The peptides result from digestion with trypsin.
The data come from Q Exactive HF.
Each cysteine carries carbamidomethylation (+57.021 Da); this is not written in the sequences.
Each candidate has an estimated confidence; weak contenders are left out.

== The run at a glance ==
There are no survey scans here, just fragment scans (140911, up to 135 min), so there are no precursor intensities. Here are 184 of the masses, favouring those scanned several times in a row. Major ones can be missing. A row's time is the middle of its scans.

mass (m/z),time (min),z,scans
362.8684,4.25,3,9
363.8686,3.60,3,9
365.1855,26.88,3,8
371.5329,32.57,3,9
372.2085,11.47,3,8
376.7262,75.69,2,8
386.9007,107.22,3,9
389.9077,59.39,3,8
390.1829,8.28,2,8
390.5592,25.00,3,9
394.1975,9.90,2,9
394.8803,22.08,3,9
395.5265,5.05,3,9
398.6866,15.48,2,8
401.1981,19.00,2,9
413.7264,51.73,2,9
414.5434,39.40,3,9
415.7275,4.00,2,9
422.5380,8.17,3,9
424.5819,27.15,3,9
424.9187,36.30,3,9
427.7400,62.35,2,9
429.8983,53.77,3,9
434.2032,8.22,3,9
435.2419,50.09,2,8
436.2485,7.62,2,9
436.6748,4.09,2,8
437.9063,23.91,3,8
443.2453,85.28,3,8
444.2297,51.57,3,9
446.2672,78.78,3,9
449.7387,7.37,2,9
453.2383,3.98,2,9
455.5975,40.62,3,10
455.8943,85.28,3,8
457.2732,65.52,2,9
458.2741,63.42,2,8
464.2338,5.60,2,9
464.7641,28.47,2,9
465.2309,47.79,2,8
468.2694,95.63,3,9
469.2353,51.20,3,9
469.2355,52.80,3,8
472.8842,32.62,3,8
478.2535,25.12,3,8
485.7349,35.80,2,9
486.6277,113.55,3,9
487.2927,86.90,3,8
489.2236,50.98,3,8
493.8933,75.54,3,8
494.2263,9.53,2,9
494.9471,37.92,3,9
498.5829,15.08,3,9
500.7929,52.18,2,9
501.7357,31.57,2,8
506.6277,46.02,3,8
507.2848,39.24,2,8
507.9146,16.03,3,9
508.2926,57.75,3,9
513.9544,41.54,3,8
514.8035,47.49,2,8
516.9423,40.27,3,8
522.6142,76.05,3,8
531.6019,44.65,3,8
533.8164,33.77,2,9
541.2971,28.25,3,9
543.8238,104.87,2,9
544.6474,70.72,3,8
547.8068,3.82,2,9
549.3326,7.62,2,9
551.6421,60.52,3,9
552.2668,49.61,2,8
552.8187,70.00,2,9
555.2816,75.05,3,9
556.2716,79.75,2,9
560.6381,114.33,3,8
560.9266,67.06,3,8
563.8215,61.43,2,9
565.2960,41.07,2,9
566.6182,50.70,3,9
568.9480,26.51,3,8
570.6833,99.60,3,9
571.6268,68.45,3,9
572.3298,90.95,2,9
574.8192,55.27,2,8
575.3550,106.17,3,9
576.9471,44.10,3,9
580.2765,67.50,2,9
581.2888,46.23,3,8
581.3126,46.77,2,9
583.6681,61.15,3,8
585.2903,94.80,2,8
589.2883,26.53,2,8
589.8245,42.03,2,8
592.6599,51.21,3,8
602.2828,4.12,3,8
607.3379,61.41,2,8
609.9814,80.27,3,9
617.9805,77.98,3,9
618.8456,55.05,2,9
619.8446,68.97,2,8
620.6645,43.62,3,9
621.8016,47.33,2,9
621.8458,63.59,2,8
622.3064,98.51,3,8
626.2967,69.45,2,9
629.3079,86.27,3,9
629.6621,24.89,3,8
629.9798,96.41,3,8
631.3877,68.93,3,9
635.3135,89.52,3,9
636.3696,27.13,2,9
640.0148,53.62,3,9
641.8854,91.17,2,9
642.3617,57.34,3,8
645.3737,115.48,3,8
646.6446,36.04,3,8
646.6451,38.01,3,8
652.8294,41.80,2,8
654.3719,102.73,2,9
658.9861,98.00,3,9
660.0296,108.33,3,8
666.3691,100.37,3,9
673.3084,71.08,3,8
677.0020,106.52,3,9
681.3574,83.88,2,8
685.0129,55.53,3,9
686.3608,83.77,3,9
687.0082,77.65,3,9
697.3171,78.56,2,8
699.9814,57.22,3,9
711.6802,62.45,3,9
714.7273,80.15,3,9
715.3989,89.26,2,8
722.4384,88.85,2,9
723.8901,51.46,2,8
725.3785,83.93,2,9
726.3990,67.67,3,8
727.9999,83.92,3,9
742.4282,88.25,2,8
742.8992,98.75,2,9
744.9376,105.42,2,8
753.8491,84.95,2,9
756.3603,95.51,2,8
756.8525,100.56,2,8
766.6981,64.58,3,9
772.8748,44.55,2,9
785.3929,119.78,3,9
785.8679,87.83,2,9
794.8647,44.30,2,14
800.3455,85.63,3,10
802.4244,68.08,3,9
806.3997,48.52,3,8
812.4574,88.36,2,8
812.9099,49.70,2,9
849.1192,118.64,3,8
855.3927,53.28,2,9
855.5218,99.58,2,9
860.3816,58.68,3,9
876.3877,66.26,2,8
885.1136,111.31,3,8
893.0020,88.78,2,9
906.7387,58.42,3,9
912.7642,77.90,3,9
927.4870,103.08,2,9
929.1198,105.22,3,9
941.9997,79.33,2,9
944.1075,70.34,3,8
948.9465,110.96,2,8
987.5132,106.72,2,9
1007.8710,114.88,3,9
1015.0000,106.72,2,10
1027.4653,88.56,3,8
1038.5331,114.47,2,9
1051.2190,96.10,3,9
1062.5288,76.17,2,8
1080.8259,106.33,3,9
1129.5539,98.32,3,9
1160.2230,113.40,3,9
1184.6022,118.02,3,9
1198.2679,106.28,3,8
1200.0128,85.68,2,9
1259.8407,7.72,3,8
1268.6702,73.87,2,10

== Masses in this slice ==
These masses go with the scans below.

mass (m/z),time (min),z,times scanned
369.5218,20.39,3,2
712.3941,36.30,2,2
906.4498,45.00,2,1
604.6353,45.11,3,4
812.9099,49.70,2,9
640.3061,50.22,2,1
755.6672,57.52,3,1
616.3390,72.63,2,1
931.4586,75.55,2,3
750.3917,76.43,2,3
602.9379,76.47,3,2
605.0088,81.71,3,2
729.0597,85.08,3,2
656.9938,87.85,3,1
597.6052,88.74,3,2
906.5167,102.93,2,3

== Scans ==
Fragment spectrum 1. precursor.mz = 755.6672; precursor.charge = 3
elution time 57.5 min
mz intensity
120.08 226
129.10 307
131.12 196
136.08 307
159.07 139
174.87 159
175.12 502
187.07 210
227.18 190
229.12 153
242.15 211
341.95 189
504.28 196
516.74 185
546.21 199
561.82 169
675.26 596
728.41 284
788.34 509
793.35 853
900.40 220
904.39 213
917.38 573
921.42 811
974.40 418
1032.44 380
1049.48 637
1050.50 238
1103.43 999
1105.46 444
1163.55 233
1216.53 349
Call: RNCDELEGELQQCEDTIR
Posterior probability: 99%
Peak labels: y(1) = 175.12; internal EG = 187.07; y(4) = 504.28; b(4) = 546.21; b(5) = 675.26; b(6) = 788.34; y(6) = 793.35; y(7)-NH3 = 904.39; b(7) = 917.38; y(7) = 921.42; b(8) = 974.40; y(8)-NH3 = 1032.44; y(8) = 1049.48; b(9) = 1103.43; b(10) = 1216.53

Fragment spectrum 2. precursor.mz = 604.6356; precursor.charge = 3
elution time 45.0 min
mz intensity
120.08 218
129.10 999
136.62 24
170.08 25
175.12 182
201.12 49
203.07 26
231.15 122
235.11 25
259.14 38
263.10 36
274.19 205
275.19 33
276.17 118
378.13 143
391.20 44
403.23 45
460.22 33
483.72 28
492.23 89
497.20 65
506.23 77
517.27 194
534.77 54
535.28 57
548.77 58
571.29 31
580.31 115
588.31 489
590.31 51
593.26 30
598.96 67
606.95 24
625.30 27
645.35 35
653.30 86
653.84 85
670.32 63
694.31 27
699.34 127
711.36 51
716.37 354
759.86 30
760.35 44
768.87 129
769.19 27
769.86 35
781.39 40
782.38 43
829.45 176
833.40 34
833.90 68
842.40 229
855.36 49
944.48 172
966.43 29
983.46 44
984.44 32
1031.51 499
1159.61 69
Call: KFDDFKSDLQANEVR
Posterior probability: 99%
Peak labels: imm F = 120.08; y(1) = 175.12; internal SD = 203.07; internal FD-CO = 235.11; y(4)++ = 259.14; internal FD = 263.10; y(2) = 274.19; b(2) = 276.17; internal FDD = 378.13; b(3) = 391.20; y(3) = 403.23; b(8)-NH3++ = 483.72; b(8)++ = 492.23; b(4) = 506.23; y(4) = 517.27; b(9)++ = 548.77; y(5)-NH3 = 571.29; y(10)++ = 580.31; y(5) = 588.31; precursor-NH3+++ = 598.96; b(5) = 653.30; y(11)++ = 653.84; y(6)-NH3 = 699.34; y(12)++ = 711.36; y(6) = 716.37; y(13)-H2O++ = 759.86; y(13)-NH3++ = 760.35; y(13)++ = 768.87; b(13)++ = 769.86; b(6) = 781.39; y(7) = 829.45; y(14)-H2O++ = 833.40; y(14)-NH3++ = 833.90; y(14)++ = 842.40; y(8) = 944.48; b(8)-NH3 = 966.43; b(8) = 983.46; y(9) = 1031.51; y(10) = 1159.61

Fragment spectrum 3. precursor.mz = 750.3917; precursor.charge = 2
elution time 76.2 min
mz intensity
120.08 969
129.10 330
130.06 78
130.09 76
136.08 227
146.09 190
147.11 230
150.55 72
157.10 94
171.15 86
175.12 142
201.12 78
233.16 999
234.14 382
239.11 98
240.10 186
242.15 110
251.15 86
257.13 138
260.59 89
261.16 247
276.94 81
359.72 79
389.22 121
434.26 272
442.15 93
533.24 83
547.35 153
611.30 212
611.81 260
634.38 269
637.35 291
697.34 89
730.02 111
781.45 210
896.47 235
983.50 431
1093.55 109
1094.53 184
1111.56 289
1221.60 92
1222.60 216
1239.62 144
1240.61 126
Call: FIQQSDFSLSISK
Posterior probability: 99%
Peak labels: imm F = 120.08; y(1)-H2O = 129.10; y(1)-NH3 = 130.09; y(1) = 147.11; internal SL = 201.12; a(2) = 233.16; y(2) = 234.14; internal IQ = 242.15; internal QQ = 257.13; b(2) = 261.16; b(3) = 389.22; y(4) = 434.26; y(5) = 547.35; y(11)-H2O++ = 611.30; y(11)-NH3++ = 611.81; y(6) = 634.38; y(7) = 781.45; y(8) = 896.47; y(9) = 983.50; y(10)-H2O = 1093.55; y(10)-NH3 = 1094.53; y(10) = 1111.56; y(11)-H2O = 1221.60; y(11)-NH3 = 1222.60; y(11) = 1239.62

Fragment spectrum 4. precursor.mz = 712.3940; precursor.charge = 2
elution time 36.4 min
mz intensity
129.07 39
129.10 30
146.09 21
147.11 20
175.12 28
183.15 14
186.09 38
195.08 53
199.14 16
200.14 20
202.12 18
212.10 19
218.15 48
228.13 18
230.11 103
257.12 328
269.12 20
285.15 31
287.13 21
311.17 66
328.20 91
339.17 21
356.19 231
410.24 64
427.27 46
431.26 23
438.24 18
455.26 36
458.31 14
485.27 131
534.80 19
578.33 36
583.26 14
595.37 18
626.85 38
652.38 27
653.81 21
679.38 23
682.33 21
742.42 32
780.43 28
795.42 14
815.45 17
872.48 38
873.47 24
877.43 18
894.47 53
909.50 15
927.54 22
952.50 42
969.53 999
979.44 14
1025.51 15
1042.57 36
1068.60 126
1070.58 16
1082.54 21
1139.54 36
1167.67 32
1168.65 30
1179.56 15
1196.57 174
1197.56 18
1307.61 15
Call: AGQVVPGYGHAVLR
Posterior probability: 99%
Peak labels: b(2) = 129.07; y(1) = 175.12; internal GQ = 186.09; internal VV = 199.14; internal QV-CO = 200.14; internal QV = 228.13; b(3) = 257.12; internal GQV = 285.15; a(4) = 328.20; b(4)-NH3 = 339.17; b(4) = 356.19; a(5) = 427.27; b(5)-NH3 = 438.24; b(5) = 455.26; y(4) = 458.31; y(9)++ = 485.27; y(10)++ = 534.80; y(5) = 595.37; y(6) = 652.38; y(7) = 815.45; y(8) = 872.48; y(9)-NH3 = 952.50; y(9) = 969.53; y(10) = 1068.60; y(11) = 1167.67

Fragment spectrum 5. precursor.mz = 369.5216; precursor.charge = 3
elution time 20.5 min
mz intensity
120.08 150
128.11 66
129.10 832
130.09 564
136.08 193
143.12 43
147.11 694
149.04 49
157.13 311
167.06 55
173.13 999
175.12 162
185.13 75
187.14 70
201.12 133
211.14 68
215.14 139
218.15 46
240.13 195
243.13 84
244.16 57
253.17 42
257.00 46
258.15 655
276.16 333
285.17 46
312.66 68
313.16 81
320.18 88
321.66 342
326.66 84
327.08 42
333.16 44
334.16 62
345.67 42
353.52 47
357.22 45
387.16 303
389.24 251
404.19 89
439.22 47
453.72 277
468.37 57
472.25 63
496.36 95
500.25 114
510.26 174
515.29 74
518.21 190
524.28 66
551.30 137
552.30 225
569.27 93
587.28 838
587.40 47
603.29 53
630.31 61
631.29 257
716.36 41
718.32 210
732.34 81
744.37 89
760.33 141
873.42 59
Call: unknown

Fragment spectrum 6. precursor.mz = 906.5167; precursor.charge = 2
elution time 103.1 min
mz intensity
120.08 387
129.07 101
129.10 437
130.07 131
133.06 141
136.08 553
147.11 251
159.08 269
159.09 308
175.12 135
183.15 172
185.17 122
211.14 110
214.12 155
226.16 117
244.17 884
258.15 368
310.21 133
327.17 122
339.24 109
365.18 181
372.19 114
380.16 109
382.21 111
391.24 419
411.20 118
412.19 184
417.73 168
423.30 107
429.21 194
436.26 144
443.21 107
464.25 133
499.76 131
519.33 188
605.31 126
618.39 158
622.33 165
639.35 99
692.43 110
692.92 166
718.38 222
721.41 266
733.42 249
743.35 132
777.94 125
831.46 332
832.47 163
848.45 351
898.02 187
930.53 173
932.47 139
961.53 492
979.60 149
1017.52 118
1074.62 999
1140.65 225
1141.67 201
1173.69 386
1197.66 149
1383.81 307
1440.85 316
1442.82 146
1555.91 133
Call: TGVNGPLVILDDVKFPK
Posterior probability: 99%
Peak labels: imm F = 120.08; y(1)-H2O = 129.10; y(1) = 147.11; b(2) = 159.08; internal PL-CO = 183.15; internal PL = 211.14; internal VN = 214.12; y(2)-H2O = 226.16; y(2) = 244.17; b(3) = 258.15; internal PLV = 310.21; b(4) = 372.19; y(3) = 391.24; b(5)-H2O = 411.20; b(5)-NH3 = 412.19; b(5) = 429.21; internal LDDV = 443.21; y(4) = 519.33; y(5) = 618.39; b(7)-NH3 = 622.33; b(7) = 639.35; y(12)++ = 692.43; y(6) = 733.42; y(14)++ = 777.94; y(7) = 848.45; y(8) = 961.53; y(9) = 1074.62; y(10) = 1173.69; y(12) = 1383.81; y(13) = 1440.85

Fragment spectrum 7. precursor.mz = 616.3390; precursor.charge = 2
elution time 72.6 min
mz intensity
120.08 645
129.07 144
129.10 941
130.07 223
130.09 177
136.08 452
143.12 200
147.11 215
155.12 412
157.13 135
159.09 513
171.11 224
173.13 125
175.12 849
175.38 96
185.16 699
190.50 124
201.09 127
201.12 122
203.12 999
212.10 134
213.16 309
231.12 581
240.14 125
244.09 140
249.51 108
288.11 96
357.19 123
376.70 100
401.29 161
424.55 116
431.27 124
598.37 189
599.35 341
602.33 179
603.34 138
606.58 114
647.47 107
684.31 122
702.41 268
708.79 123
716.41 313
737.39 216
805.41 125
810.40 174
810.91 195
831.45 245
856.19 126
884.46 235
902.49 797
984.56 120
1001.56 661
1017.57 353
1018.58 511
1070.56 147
Call: VMVAESVDILR
Posterior probability: 99%
Peak labels: y(1) = 175.12; a(2) = 203.12; b(2) = 231.12; y(3) = 401.29; y(6) = 702.41; y(7) = 831.45; y(8) = 902.49; y(9) = 1001.56

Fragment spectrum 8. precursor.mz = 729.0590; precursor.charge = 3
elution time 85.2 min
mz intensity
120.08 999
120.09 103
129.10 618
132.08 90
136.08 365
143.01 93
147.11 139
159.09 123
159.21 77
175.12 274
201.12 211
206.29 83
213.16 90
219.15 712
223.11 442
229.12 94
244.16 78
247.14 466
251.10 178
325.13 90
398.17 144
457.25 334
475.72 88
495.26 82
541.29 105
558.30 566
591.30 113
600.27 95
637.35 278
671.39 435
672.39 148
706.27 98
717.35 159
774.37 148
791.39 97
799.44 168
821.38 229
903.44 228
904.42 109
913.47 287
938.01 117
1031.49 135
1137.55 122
Call: FVVDIDKNIDINQITPNAR
Posterior probability: 90%
Peak labels: imm F = 120.08; y(1) = 175.12; internal DI-CO = 201.12; a(2) = 219.15; internal DI = 229.12; b(2) = 247.14; y(4) = 457.25; y(5) = 558.30; y(6) = 671.39; y(7) = 799.44; y(8) = 913.47

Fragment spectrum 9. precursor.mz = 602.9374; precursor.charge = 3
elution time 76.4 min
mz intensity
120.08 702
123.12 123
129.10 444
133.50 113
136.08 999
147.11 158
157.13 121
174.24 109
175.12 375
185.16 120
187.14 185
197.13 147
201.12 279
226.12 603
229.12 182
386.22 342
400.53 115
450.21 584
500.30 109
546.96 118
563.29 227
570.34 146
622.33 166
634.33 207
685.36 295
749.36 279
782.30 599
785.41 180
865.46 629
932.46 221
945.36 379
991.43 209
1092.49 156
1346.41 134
Call: DIHDDEGYLDALGM[Oxidation]AR
Posterior probability: 99%
Peak labels: imm Y = 136.08; y(1) = 175.12; a(2) = 201.12; b(2) = 229.12; y(4)-CH4SO = 386.22; y(4) = 450.21; y(5) = 563.29; y(6)-CH4SO = 570.34; y(6) = 634.33; y(7) = 749.36; b(7) = 782.30; b(8) = 945.36

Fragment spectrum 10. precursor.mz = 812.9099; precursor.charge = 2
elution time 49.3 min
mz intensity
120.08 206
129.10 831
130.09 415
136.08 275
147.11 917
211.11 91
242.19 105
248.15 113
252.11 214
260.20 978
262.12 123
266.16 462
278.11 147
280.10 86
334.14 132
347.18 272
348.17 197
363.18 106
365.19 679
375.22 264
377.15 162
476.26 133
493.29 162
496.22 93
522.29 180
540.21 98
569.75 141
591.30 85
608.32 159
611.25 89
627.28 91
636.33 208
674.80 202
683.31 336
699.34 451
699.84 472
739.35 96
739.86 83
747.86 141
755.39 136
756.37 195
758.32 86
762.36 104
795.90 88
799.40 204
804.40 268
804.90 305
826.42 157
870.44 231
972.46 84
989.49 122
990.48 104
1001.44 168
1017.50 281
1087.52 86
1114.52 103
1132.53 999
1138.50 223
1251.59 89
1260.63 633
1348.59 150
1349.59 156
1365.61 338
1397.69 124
Call: VQHKPTKDYYAM[Oxidation]K
Posterior probability: 65%
Other possibilities: VQHKP[Oxidation]TKDYYAMK - 5%
Peak labels under the best match: y(1)-H2O = 129.10; y(1)-NH3 = 130.09; imm Y = 136.08; y(1) = 147.11; b(2)-NH3 = 211.11; b(3)-H2O = 347.18; b(3)-NH3 = 348.17; b(3) = 365.19; b(4)-NH3 = 476.26; b(4) = 493.29; y(11)++ = 699.34; y(11)++ iso1 = 699.84; b(12)++ = 739.86; precursor-NH3++ = 804.40; y(7)-CH4SO = 870.44; y(9)-H2O = 1114.52; y(9) = 1132.53; b(10) = 1260.63; y(11) = 1397.69

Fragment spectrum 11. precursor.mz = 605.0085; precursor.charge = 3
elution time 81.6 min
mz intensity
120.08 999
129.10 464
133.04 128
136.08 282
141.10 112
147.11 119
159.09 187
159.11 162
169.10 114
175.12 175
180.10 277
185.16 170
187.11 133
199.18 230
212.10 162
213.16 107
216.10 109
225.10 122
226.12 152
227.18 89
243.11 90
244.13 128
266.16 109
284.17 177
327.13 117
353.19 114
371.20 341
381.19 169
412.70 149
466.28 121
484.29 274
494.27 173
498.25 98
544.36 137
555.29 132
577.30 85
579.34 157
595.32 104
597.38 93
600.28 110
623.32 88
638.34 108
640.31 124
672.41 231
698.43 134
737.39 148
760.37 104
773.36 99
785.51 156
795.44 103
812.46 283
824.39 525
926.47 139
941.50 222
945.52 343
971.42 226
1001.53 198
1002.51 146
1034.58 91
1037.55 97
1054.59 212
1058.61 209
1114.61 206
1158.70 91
Call: QNLNSVVICLQALGRK
Posterior probability: 99%
Peak labels: y(1)-H2O = 129.10; imm C(cam) = 133.04; y(1) = 147.11; b(2)-H2O = 225.10; b(2) = 243.11; y(5) = 544.36; y(10)++ = 579.34; y(6) = 672.41; b(7)-H2O = 737.39; y(7) = 785.51; y(8) = 945.52; y(9) = 1058.61

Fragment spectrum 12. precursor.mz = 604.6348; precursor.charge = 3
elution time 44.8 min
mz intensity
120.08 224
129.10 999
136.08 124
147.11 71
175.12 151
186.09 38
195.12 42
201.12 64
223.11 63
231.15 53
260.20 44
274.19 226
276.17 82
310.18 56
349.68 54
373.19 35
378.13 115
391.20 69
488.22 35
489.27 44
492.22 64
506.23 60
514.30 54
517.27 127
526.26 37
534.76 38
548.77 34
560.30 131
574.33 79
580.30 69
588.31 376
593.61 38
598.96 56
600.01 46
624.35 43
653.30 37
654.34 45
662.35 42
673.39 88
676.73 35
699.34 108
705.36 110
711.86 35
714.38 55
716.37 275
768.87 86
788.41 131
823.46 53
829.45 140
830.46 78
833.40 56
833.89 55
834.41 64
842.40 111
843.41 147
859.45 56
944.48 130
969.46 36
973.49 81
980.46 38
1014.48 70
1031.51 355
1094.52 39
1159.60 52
Same precursor as scan 2 and at about the same time. Recurring here: that scan's y(6), y(7), y(8), y(9), y(10), y(10)++, y(13)++ and y(14)++.
Call: KFDDFKSDLQANEVR
Posterior probability: 99%
Peak labels: imm F = 120.08; y(1) = 175.12; internal AN = 186.09; y(2) = 274.19; b(2) = 276.17; y(6)-H2O++ = 349.68; b(3)-H2O = 373.19; internal FDD = 378.13; b(3) = 391.20; b(4)-H2O = 488.22; b(8)++ = 492.22; b(4) = 506.23; y(4) = 517.27; b(9)++ = 548.77; y(10)++ = 580.30; y(5) = 588.31; precursor-NH3+++ = 598.96; b(5) = 653.30; y(6)-NH3 = 699.34; y(6) = 716.37; y(13)++ = 768.87; y(7) = 829.45; y(14)-H2O++ = 833.40; y(14)-NH3++ = 833.89; y(14)++ = 842.40; y(8) = 944.48; y(9)-NH3 = 1014.48; y(9) = 1031.51; y(10) = 1159.60

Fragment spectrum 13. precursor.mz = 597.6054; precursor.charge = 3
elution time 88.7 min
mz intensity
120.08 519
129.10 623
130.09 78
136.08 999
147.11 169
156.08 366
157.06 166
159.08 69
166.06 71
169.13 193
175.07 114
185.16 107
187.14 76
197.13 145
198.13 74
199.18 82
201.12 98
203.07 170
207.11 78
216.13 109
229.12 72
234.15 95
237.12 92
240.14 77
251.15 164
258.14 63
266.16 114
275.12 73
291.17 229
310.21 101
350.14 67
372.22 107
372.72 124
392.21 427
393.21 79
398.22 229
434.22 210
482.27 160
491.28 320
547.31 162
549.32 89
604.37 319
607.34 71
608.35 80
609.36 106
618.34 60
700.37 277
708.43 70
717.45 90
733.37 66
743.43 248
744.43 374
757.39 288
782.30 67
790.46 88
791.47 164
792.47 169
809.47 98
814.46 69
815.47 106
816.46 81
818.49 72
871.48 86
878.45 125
Compared with scan 9, the neutral mass is about 16.00 Da lighter. Shared peaks include that scan's b(2) and b(7). Moved by the same mass: scan 9's y(4) to 434.22, y(5) to 547.31, y(6) to 618.34, y(7) to 733.37.
Call: DIHDDEGYLDALGMAR
Posterior probability: 90%
Peak labels: imm Y = 136.08; a(2) = 201.12; b(2) = 229.12; y(4) = 434.22; y(5) = 547.31; y(6) = 618.34; y(7) = 733.37; b(7) = 782.30

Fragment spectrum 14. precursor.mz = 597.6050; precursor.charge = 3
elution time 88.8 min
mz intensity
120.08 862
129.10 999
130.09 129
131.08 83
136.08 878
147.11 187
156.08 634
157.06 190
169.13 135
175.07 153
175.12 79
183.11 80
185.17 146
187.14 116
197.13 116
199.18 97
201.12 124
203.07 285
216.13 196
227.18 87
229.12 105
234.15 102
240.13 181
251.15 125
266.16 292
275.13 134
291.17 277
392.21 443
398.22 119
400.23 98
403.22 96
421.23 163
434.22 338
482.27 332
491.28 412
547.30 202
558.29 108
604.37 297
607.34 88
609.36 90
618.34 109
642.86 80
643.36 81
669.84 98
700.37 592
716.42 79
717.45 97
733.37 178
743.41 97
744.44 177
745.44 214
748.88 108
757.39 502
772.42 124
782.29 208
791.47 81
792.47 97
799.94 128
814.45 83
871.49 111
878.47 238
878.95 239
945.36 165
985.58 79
The same precursor as scan 13 and at about the same time. The peaks in common include that scan's b(2), b(7), y(4), y(5), y(6) and y(7).
Call: DIHDDEGYLDALGMAR
Posterior probability: 99%
Peak labels: imm Y = 136.08; y(1) = 175.12; a(2) = 201.12; b(2) = 229.12; y(4) = 434.22; y(5) = 547.30; y(6) = 618.34; y(7) = 733.37; b(7) = 782.29; b(8) = 945.36

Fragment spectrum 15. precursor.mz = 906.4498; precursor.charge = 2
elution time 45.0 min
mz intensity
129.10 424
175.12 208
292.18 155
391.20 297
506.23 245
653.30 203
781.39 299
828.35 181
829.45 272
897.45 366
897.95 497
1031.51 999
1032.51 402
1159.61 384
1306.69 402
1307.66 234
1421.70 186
Same neutral mass as scan 2, at another charge and at about the same time. Recurring here: scan 2's b(3), b(4), b(5), b(6), y(1), y(7), y(9) and y(10).
Call: KFDDFKSDLQANEVR
Posterior probability: 90%
Peak labels: y(1) = 175.12; b(3) = 391.20; b(4) = 506.23; b(5) = 653.30; b(6) = 781.39; y(7) = 829.45; precursor-H2O++ = 897.45; precursor-NH3++ = 897.95; y(9) = 1031.51; y(10) = 1159.61; y(11) = 1306.69; y(12) = 1421.70

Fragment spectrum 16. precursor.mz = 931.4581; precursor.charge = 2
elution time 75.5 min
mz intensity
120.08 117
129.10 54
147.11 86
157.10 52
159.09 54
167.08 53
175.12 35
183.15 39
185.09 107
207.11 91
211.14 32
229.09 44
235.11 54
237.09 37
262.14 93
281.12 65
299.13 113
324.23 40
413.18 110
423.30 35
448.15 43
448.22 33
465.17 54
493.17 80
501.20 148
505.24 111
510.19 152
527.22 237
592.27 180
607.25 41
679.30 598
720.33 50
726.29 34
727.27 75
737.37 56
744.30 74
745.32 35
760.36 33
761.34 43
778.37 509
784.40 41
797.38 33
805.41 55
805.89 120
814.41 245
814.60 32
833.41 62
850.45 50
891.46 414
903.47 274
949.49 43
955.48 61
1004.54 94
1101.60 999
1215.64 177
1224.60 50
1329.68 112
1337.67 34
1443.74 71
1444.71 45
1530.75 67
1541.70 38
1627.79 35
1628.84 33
Call: FSPSNNNPIIVSSGWDK
Posterior probability: 99%
Peak labels: imm F = 120.08; y(1)-H2O = 129.10; y(1) = 147.11; internal SP-CO = 157.10; imm W = 159.09; internal SP-H2O = 167.08; internal PI-CO = 183.15; internal SP = 185.09; a(2) = 207.11; internal PI = 211.14; internal NN = 229.09; b(2) = 235.11; y(2) = 262.14; internal PSN-H2O = 281.12; internal PSN = 299.13; internal PII = 324.23; internal PIIV = 423.30; y(3) = 448.22; y(4) = 505.24; internal PSNNN = 527.22; y(5) = 592.27; y(6) = 679.30; b(7)-NH3 = 744.30; y(7)-H2O = 760.36; y(7) = 778.37; y(15)-H2O++ = 805.41; y(15)-NH3++ = 805.89; y(15)++ = 814.41; y(8) = 891.46; y(9) = 1004.54; y(10) = 1101.60; y(11) = 1215.64; y(12) = 1329.68; y(14) = 1530.75

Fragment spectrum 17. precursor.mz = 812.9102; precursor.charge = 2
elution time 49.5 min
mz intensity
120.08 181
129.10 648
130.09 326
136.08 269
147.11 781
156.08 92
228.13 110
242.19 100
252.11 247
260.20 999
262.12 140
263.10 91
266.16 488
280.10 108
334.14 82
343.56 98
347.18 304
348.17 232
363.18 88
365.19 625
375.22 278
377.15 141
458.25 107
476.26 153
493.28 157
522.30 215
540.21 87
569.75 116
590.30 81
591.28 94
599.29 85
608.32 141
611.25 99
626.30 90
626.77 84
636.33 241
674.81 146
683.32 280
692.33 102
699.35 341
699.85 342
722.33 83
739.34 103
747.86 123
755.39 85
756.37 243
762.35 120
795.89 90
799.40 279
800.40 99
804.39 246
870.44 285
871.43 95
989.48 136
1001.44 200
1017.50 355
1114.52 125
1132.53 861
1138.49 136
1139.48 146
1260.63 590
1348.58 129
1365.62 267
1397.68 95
Call: VQHKPTKDYYAM[Oxidation]K
Posterior probability: 55%
Other possibilities: VQHKP[Oxidation]TKDYYAMK - 5%
Peak labels under the best match: y(1)-H2O = 129.10; y(1)-NH3 = 130.09; imm Y = 136.08; y(1) = 147.11; b(2) = 228.13; b(3)-H2O = 347.18; b(3)-NH3 = 348.17; b(3) = 365.19; b(4)-NH3 = 476.26; b(4) = 493.28; y(11)++ = 699.35; y(11)++ iso1 = 699.85; precursor-NH3++ = 804.39; y(9)-H2O = 1114.52; y(9) = 1132.53; b(10) = 1260.63; y(11) = 1397.68

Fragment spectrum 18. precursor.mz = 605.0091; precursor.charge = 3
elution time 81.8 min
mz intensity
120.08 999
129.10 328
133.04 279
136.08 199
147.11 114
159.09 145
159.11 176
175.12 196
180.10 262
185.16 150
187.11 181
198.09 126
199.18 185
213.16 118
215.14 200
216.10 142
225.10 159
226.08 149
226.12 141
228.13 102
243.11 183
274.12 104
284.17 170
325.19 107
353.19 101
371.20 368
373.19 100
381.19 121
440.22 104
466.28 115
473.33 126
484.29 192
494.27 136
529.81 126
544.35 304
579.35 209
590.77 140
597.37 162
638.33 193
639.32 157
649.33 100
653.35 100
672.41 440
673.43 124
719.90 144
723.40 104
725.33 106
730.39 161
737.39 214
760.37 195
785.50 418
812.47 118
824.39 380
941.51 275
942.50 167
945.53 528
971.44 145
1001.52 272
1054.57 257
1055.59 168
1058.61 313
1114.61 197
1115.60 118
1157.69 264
Same precursor as scan 11 and at about the same time. Shared peaks include scan 11's b(2), y(1), y(5), y(6), y(7), y(8), y(9) and y(10)++.
Call: QNLNSVVICLQALGRK
Posterior probability: 99%
Peak labels: y(1)-H2O = 129.10; imm C(cam) = 133.04; y(1) = 147.11; b(2)-H2O = 225.10; b(2)-NH3 = 226.08; b(2) = 243.11; y(9)++ = 529.81; y(5) = 544.35; y(10)++ = 579.35; b(6)-H2O = 638.33; b(6)-NH3 = 639.32; y(6) = 672.41; b(7)-H2O = 737.39; y(7) = 785.50; y(8) = 945.53; y(9) = 1058.61; y(10) = 1157.69

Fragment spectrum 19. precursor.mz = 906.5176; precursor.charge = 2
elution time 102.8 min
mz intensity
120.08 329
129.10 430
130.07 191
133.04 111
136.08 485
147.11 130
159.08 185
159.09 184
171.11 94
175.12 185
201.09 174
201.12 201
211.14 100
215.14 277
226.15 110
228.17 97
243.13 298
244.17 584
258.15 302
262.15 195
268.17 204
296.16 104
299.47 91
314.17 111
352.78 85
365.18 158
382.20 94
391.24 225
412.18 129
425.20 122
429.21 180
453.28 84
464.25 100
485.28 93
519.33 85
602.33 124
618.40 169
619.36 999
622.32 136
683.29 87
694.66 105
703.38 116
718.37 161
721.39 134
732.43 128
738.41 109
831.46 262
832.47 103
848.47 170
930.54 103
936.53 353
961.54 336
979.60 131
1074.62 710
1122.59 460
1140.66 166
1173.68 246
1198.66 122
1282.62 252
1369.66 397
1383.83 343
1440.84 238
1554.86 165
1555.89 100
Same precursor as scan 6 and at about the same time. Recurring here: scan 6's y(3), y(4), y(5), y(8), y(9), y(10), y(12) and y(13).
Call: TGVNGPLVILDDVKFPK
Posterior probability: 99%
Peak labels: imm F = 120.08; y(1)-H2O = 129.10; y(1) = 147.11; b(2) = 159.08; y(2)-H2O = 226.15; y(2) = 244.17; b(3) = 258.15; internal GPL = 268.17; y(3) = 391.24; b(5)-NH3 = 412.18; b(5) = 429.21; y(4) = 519.33; y(5) = 618.40; b(7)-NH3 = 622.32; b(8)-NH3 = 721.39; b(8) = 738.41; y(8) = 961.54; y(9) = 1074.62; y(10) = 1173.68; y(12) = 1383.83; y(13) = 1440.84

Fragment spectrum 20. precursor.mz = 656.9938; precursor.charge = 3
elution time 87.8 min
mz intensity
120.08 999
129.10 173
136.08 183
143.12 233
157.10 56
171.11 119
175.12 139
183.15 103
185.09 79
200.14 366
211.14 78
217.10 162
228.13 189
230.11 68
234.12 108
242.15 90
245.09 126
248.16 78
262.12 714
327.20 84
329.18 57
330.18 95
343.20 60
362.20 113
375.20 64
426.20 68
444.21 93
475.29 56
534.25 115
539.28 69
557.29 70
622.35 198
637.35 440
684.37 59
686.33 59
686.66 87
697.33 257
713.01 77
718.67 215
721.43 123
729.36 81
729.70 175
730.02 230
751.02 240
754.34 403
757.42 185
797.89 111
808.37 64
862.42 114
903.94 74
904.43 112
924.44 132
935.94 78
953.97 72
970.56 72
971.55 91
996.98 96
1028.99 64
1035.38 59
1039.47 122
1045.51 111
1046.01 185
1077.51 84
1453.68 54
Call: NIVATGAGFVDGLGYGDNTK
Posterior probability: 90%
Peak labels: imm F = 120.08; y(1)-H2O = 129.10; imm Y = 136.08; a(2) = 200.14; b(2) = 228.13; y(4)-H2O++ = 230.11; y(2) = 248.16; b(3) = 327.20; internal VATG = 329.18; y(3) = 362.20; internal AGFV = 375.20; y(5) = 534.25; b(6)-NH3 = 539.28; b(8) = 684.37; y(7) = 754.34; y(18)-H2O++ = 862.42; y(9) = 924.44; y(10) = 1039.47

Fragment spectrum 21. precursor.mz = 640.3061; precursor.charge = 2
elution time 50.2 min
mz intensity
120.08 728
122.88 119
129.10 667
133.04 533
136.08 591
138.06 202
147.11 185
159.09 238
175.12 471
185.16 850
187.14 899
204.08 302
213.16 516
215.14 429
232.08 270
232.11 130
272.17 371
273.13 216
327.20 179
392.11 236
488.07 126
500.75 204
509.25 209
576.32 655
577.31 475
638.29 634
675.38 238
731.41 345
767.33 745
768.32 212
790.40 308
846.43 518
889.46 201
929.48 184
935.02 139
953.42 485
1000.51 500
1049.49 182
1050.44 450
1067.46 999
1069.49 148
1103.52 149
Call: LVNWEEGNYR
Posterior probability: 45%
Other possibilities: IVNWEEGNYR - 45%
Peak labels under the best match: imm Y = 136.08; imm W = 159.09; y(1) = 175.12; a(2) = 185.16; b(2) = 213.16; b(3) = 327.20; y(4) = 509.25; y(5) = 638.29; y(6) = 767.33; y(7) = 953.42; y(8) = 1067.46

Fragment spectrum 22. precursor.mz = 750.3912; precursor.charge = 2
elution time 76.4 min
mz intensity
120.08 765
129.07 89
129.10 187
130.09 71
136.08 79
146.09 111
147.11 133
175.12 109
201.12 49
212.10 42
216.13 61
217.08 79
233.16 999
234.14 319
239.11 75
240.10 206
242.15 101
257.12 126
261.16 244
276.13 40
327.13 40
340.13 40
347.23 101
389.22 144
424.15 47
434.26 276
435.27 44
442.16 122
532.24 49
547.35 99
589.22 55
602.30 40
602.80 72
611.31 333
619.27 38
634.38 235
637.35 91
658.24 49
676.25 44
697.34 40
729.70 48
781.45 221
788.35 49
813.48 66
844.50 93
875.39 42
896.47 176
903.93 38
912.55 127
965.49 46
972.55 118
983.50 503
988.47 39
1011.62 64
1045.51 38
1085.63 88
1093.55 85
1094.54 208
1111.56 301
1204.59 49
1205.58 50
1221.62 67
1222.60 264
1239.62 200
Same precursor as scan 3 and at about the same time. Shared peaks include that scan's y(4), y(5), y(6), y(7), y(8), y(9), y(10) and y(11).
Call: FIQQSDFSLSISK
Posterior probability: 99%
Peak labels: imm F = 120.08; y(1)-H2O = 129.10; y(1)-NH3 = 130.09; y(1) = 147.11; internal SL = 201.12; y(2)-H2O = 216.13; a(2) = 233.16; y(2) = 234.14; internal IQ = 242.15; internal QQ = 257.12; b(2) = 261.16; y(3) = 347.23; b(3) = 389.22; y(4) = 434.26; y(5) = 547.35; y(11)-H2O++ = 611.31; y(6) = 634.38; y(7) = 781.45; y(8) = 896.47; y(9)-H2O = 965.49; y(9) = 983.50; y(10)-H2O = 1093.55; y(10)-NH3 = 1094.54; y(10) = 1111.56; y(11)-H2O = 1221.62; y(11)-NH3 = 1222.60; y(11) = 1239.62

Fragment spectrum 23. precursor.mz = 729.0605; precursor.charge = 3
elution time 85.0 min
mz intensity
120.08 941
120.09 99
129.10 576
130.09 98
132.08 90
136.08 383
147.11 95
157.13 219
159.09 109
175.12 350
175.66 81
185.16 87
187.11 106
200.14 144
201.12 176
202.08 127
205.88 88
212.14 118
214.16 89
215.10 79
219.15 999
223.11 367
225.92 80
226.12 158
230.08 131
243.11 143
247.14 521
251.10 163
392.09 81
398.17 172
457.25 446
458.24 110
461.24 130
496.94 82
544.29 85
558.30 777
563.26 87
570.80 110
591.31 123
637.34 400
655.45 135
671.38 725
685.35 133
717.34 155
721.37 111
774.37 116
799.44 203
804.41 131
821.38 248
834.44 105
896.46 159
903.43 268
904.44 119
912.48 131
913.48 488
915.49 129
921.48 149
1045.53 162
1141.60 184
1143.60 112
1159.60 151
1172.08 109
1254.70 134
Same precursor as scan 8 and at about the same time. The peaks in common include scan 8's b(2), y(1), y(4), y(5), y(6), y(7) and y(8).
Call: FVVDIDKNIDINQITPNAR
Posterior probability: 99%
Peak labels: imm F = 120.08; y(1) = 175.12; internal VD-CO = 187.11; internal VD = 215.10; a(2) = 219.15; internal NQ = 243.11; b(2) = 247.14; y(4) = 457.25; b(4) = 461.24; y(5) = 558.30; y(6) = 671.38; b(12)-NH3++ = 685.35; y(7) = 799.44; y(8)-NH3 = 896.46; y(8) = 913.48; y(10) = 1141.60; b(10) = 1159.60; y(11) = 1254.70

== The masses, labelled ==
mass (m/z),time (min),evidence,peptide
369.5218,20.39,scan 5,unassigned
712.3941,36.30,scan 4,AGQVVPGYGHAVLR
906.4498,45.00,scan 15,KFDDFKSDLQANEVR
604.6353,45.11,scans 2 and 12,KFDDFKSDLQANEVR
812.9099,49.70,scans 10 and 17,VQHKPTKDYYAM[Oxidation]K (uncertain)
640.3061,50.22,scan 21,LVNWEEGNYR (I or L uncertain)
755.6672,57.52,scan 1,RNCDELEGELQQCEDTIR
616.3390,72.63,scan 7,VMVAESVDILR
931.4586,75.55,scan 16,FSPSNNNPIIVSSGWDK
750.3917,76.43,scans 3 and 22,FIQQSDFSLSISK
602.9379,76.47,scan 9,DIHDDEGYLDALGM[Oxidation]AR
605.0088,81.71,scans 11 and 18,QNLNSVVICLQALGRK
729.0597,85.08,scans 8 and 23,FVVDIDKNIDINQITPNAR
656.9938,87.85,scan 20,NIVATGAGFVDGLGYGDNTK
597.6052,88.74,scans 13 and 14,DIHDDEGYLDALGMAR
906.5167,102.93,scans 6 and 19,TGVNGPLVILDDVKFPK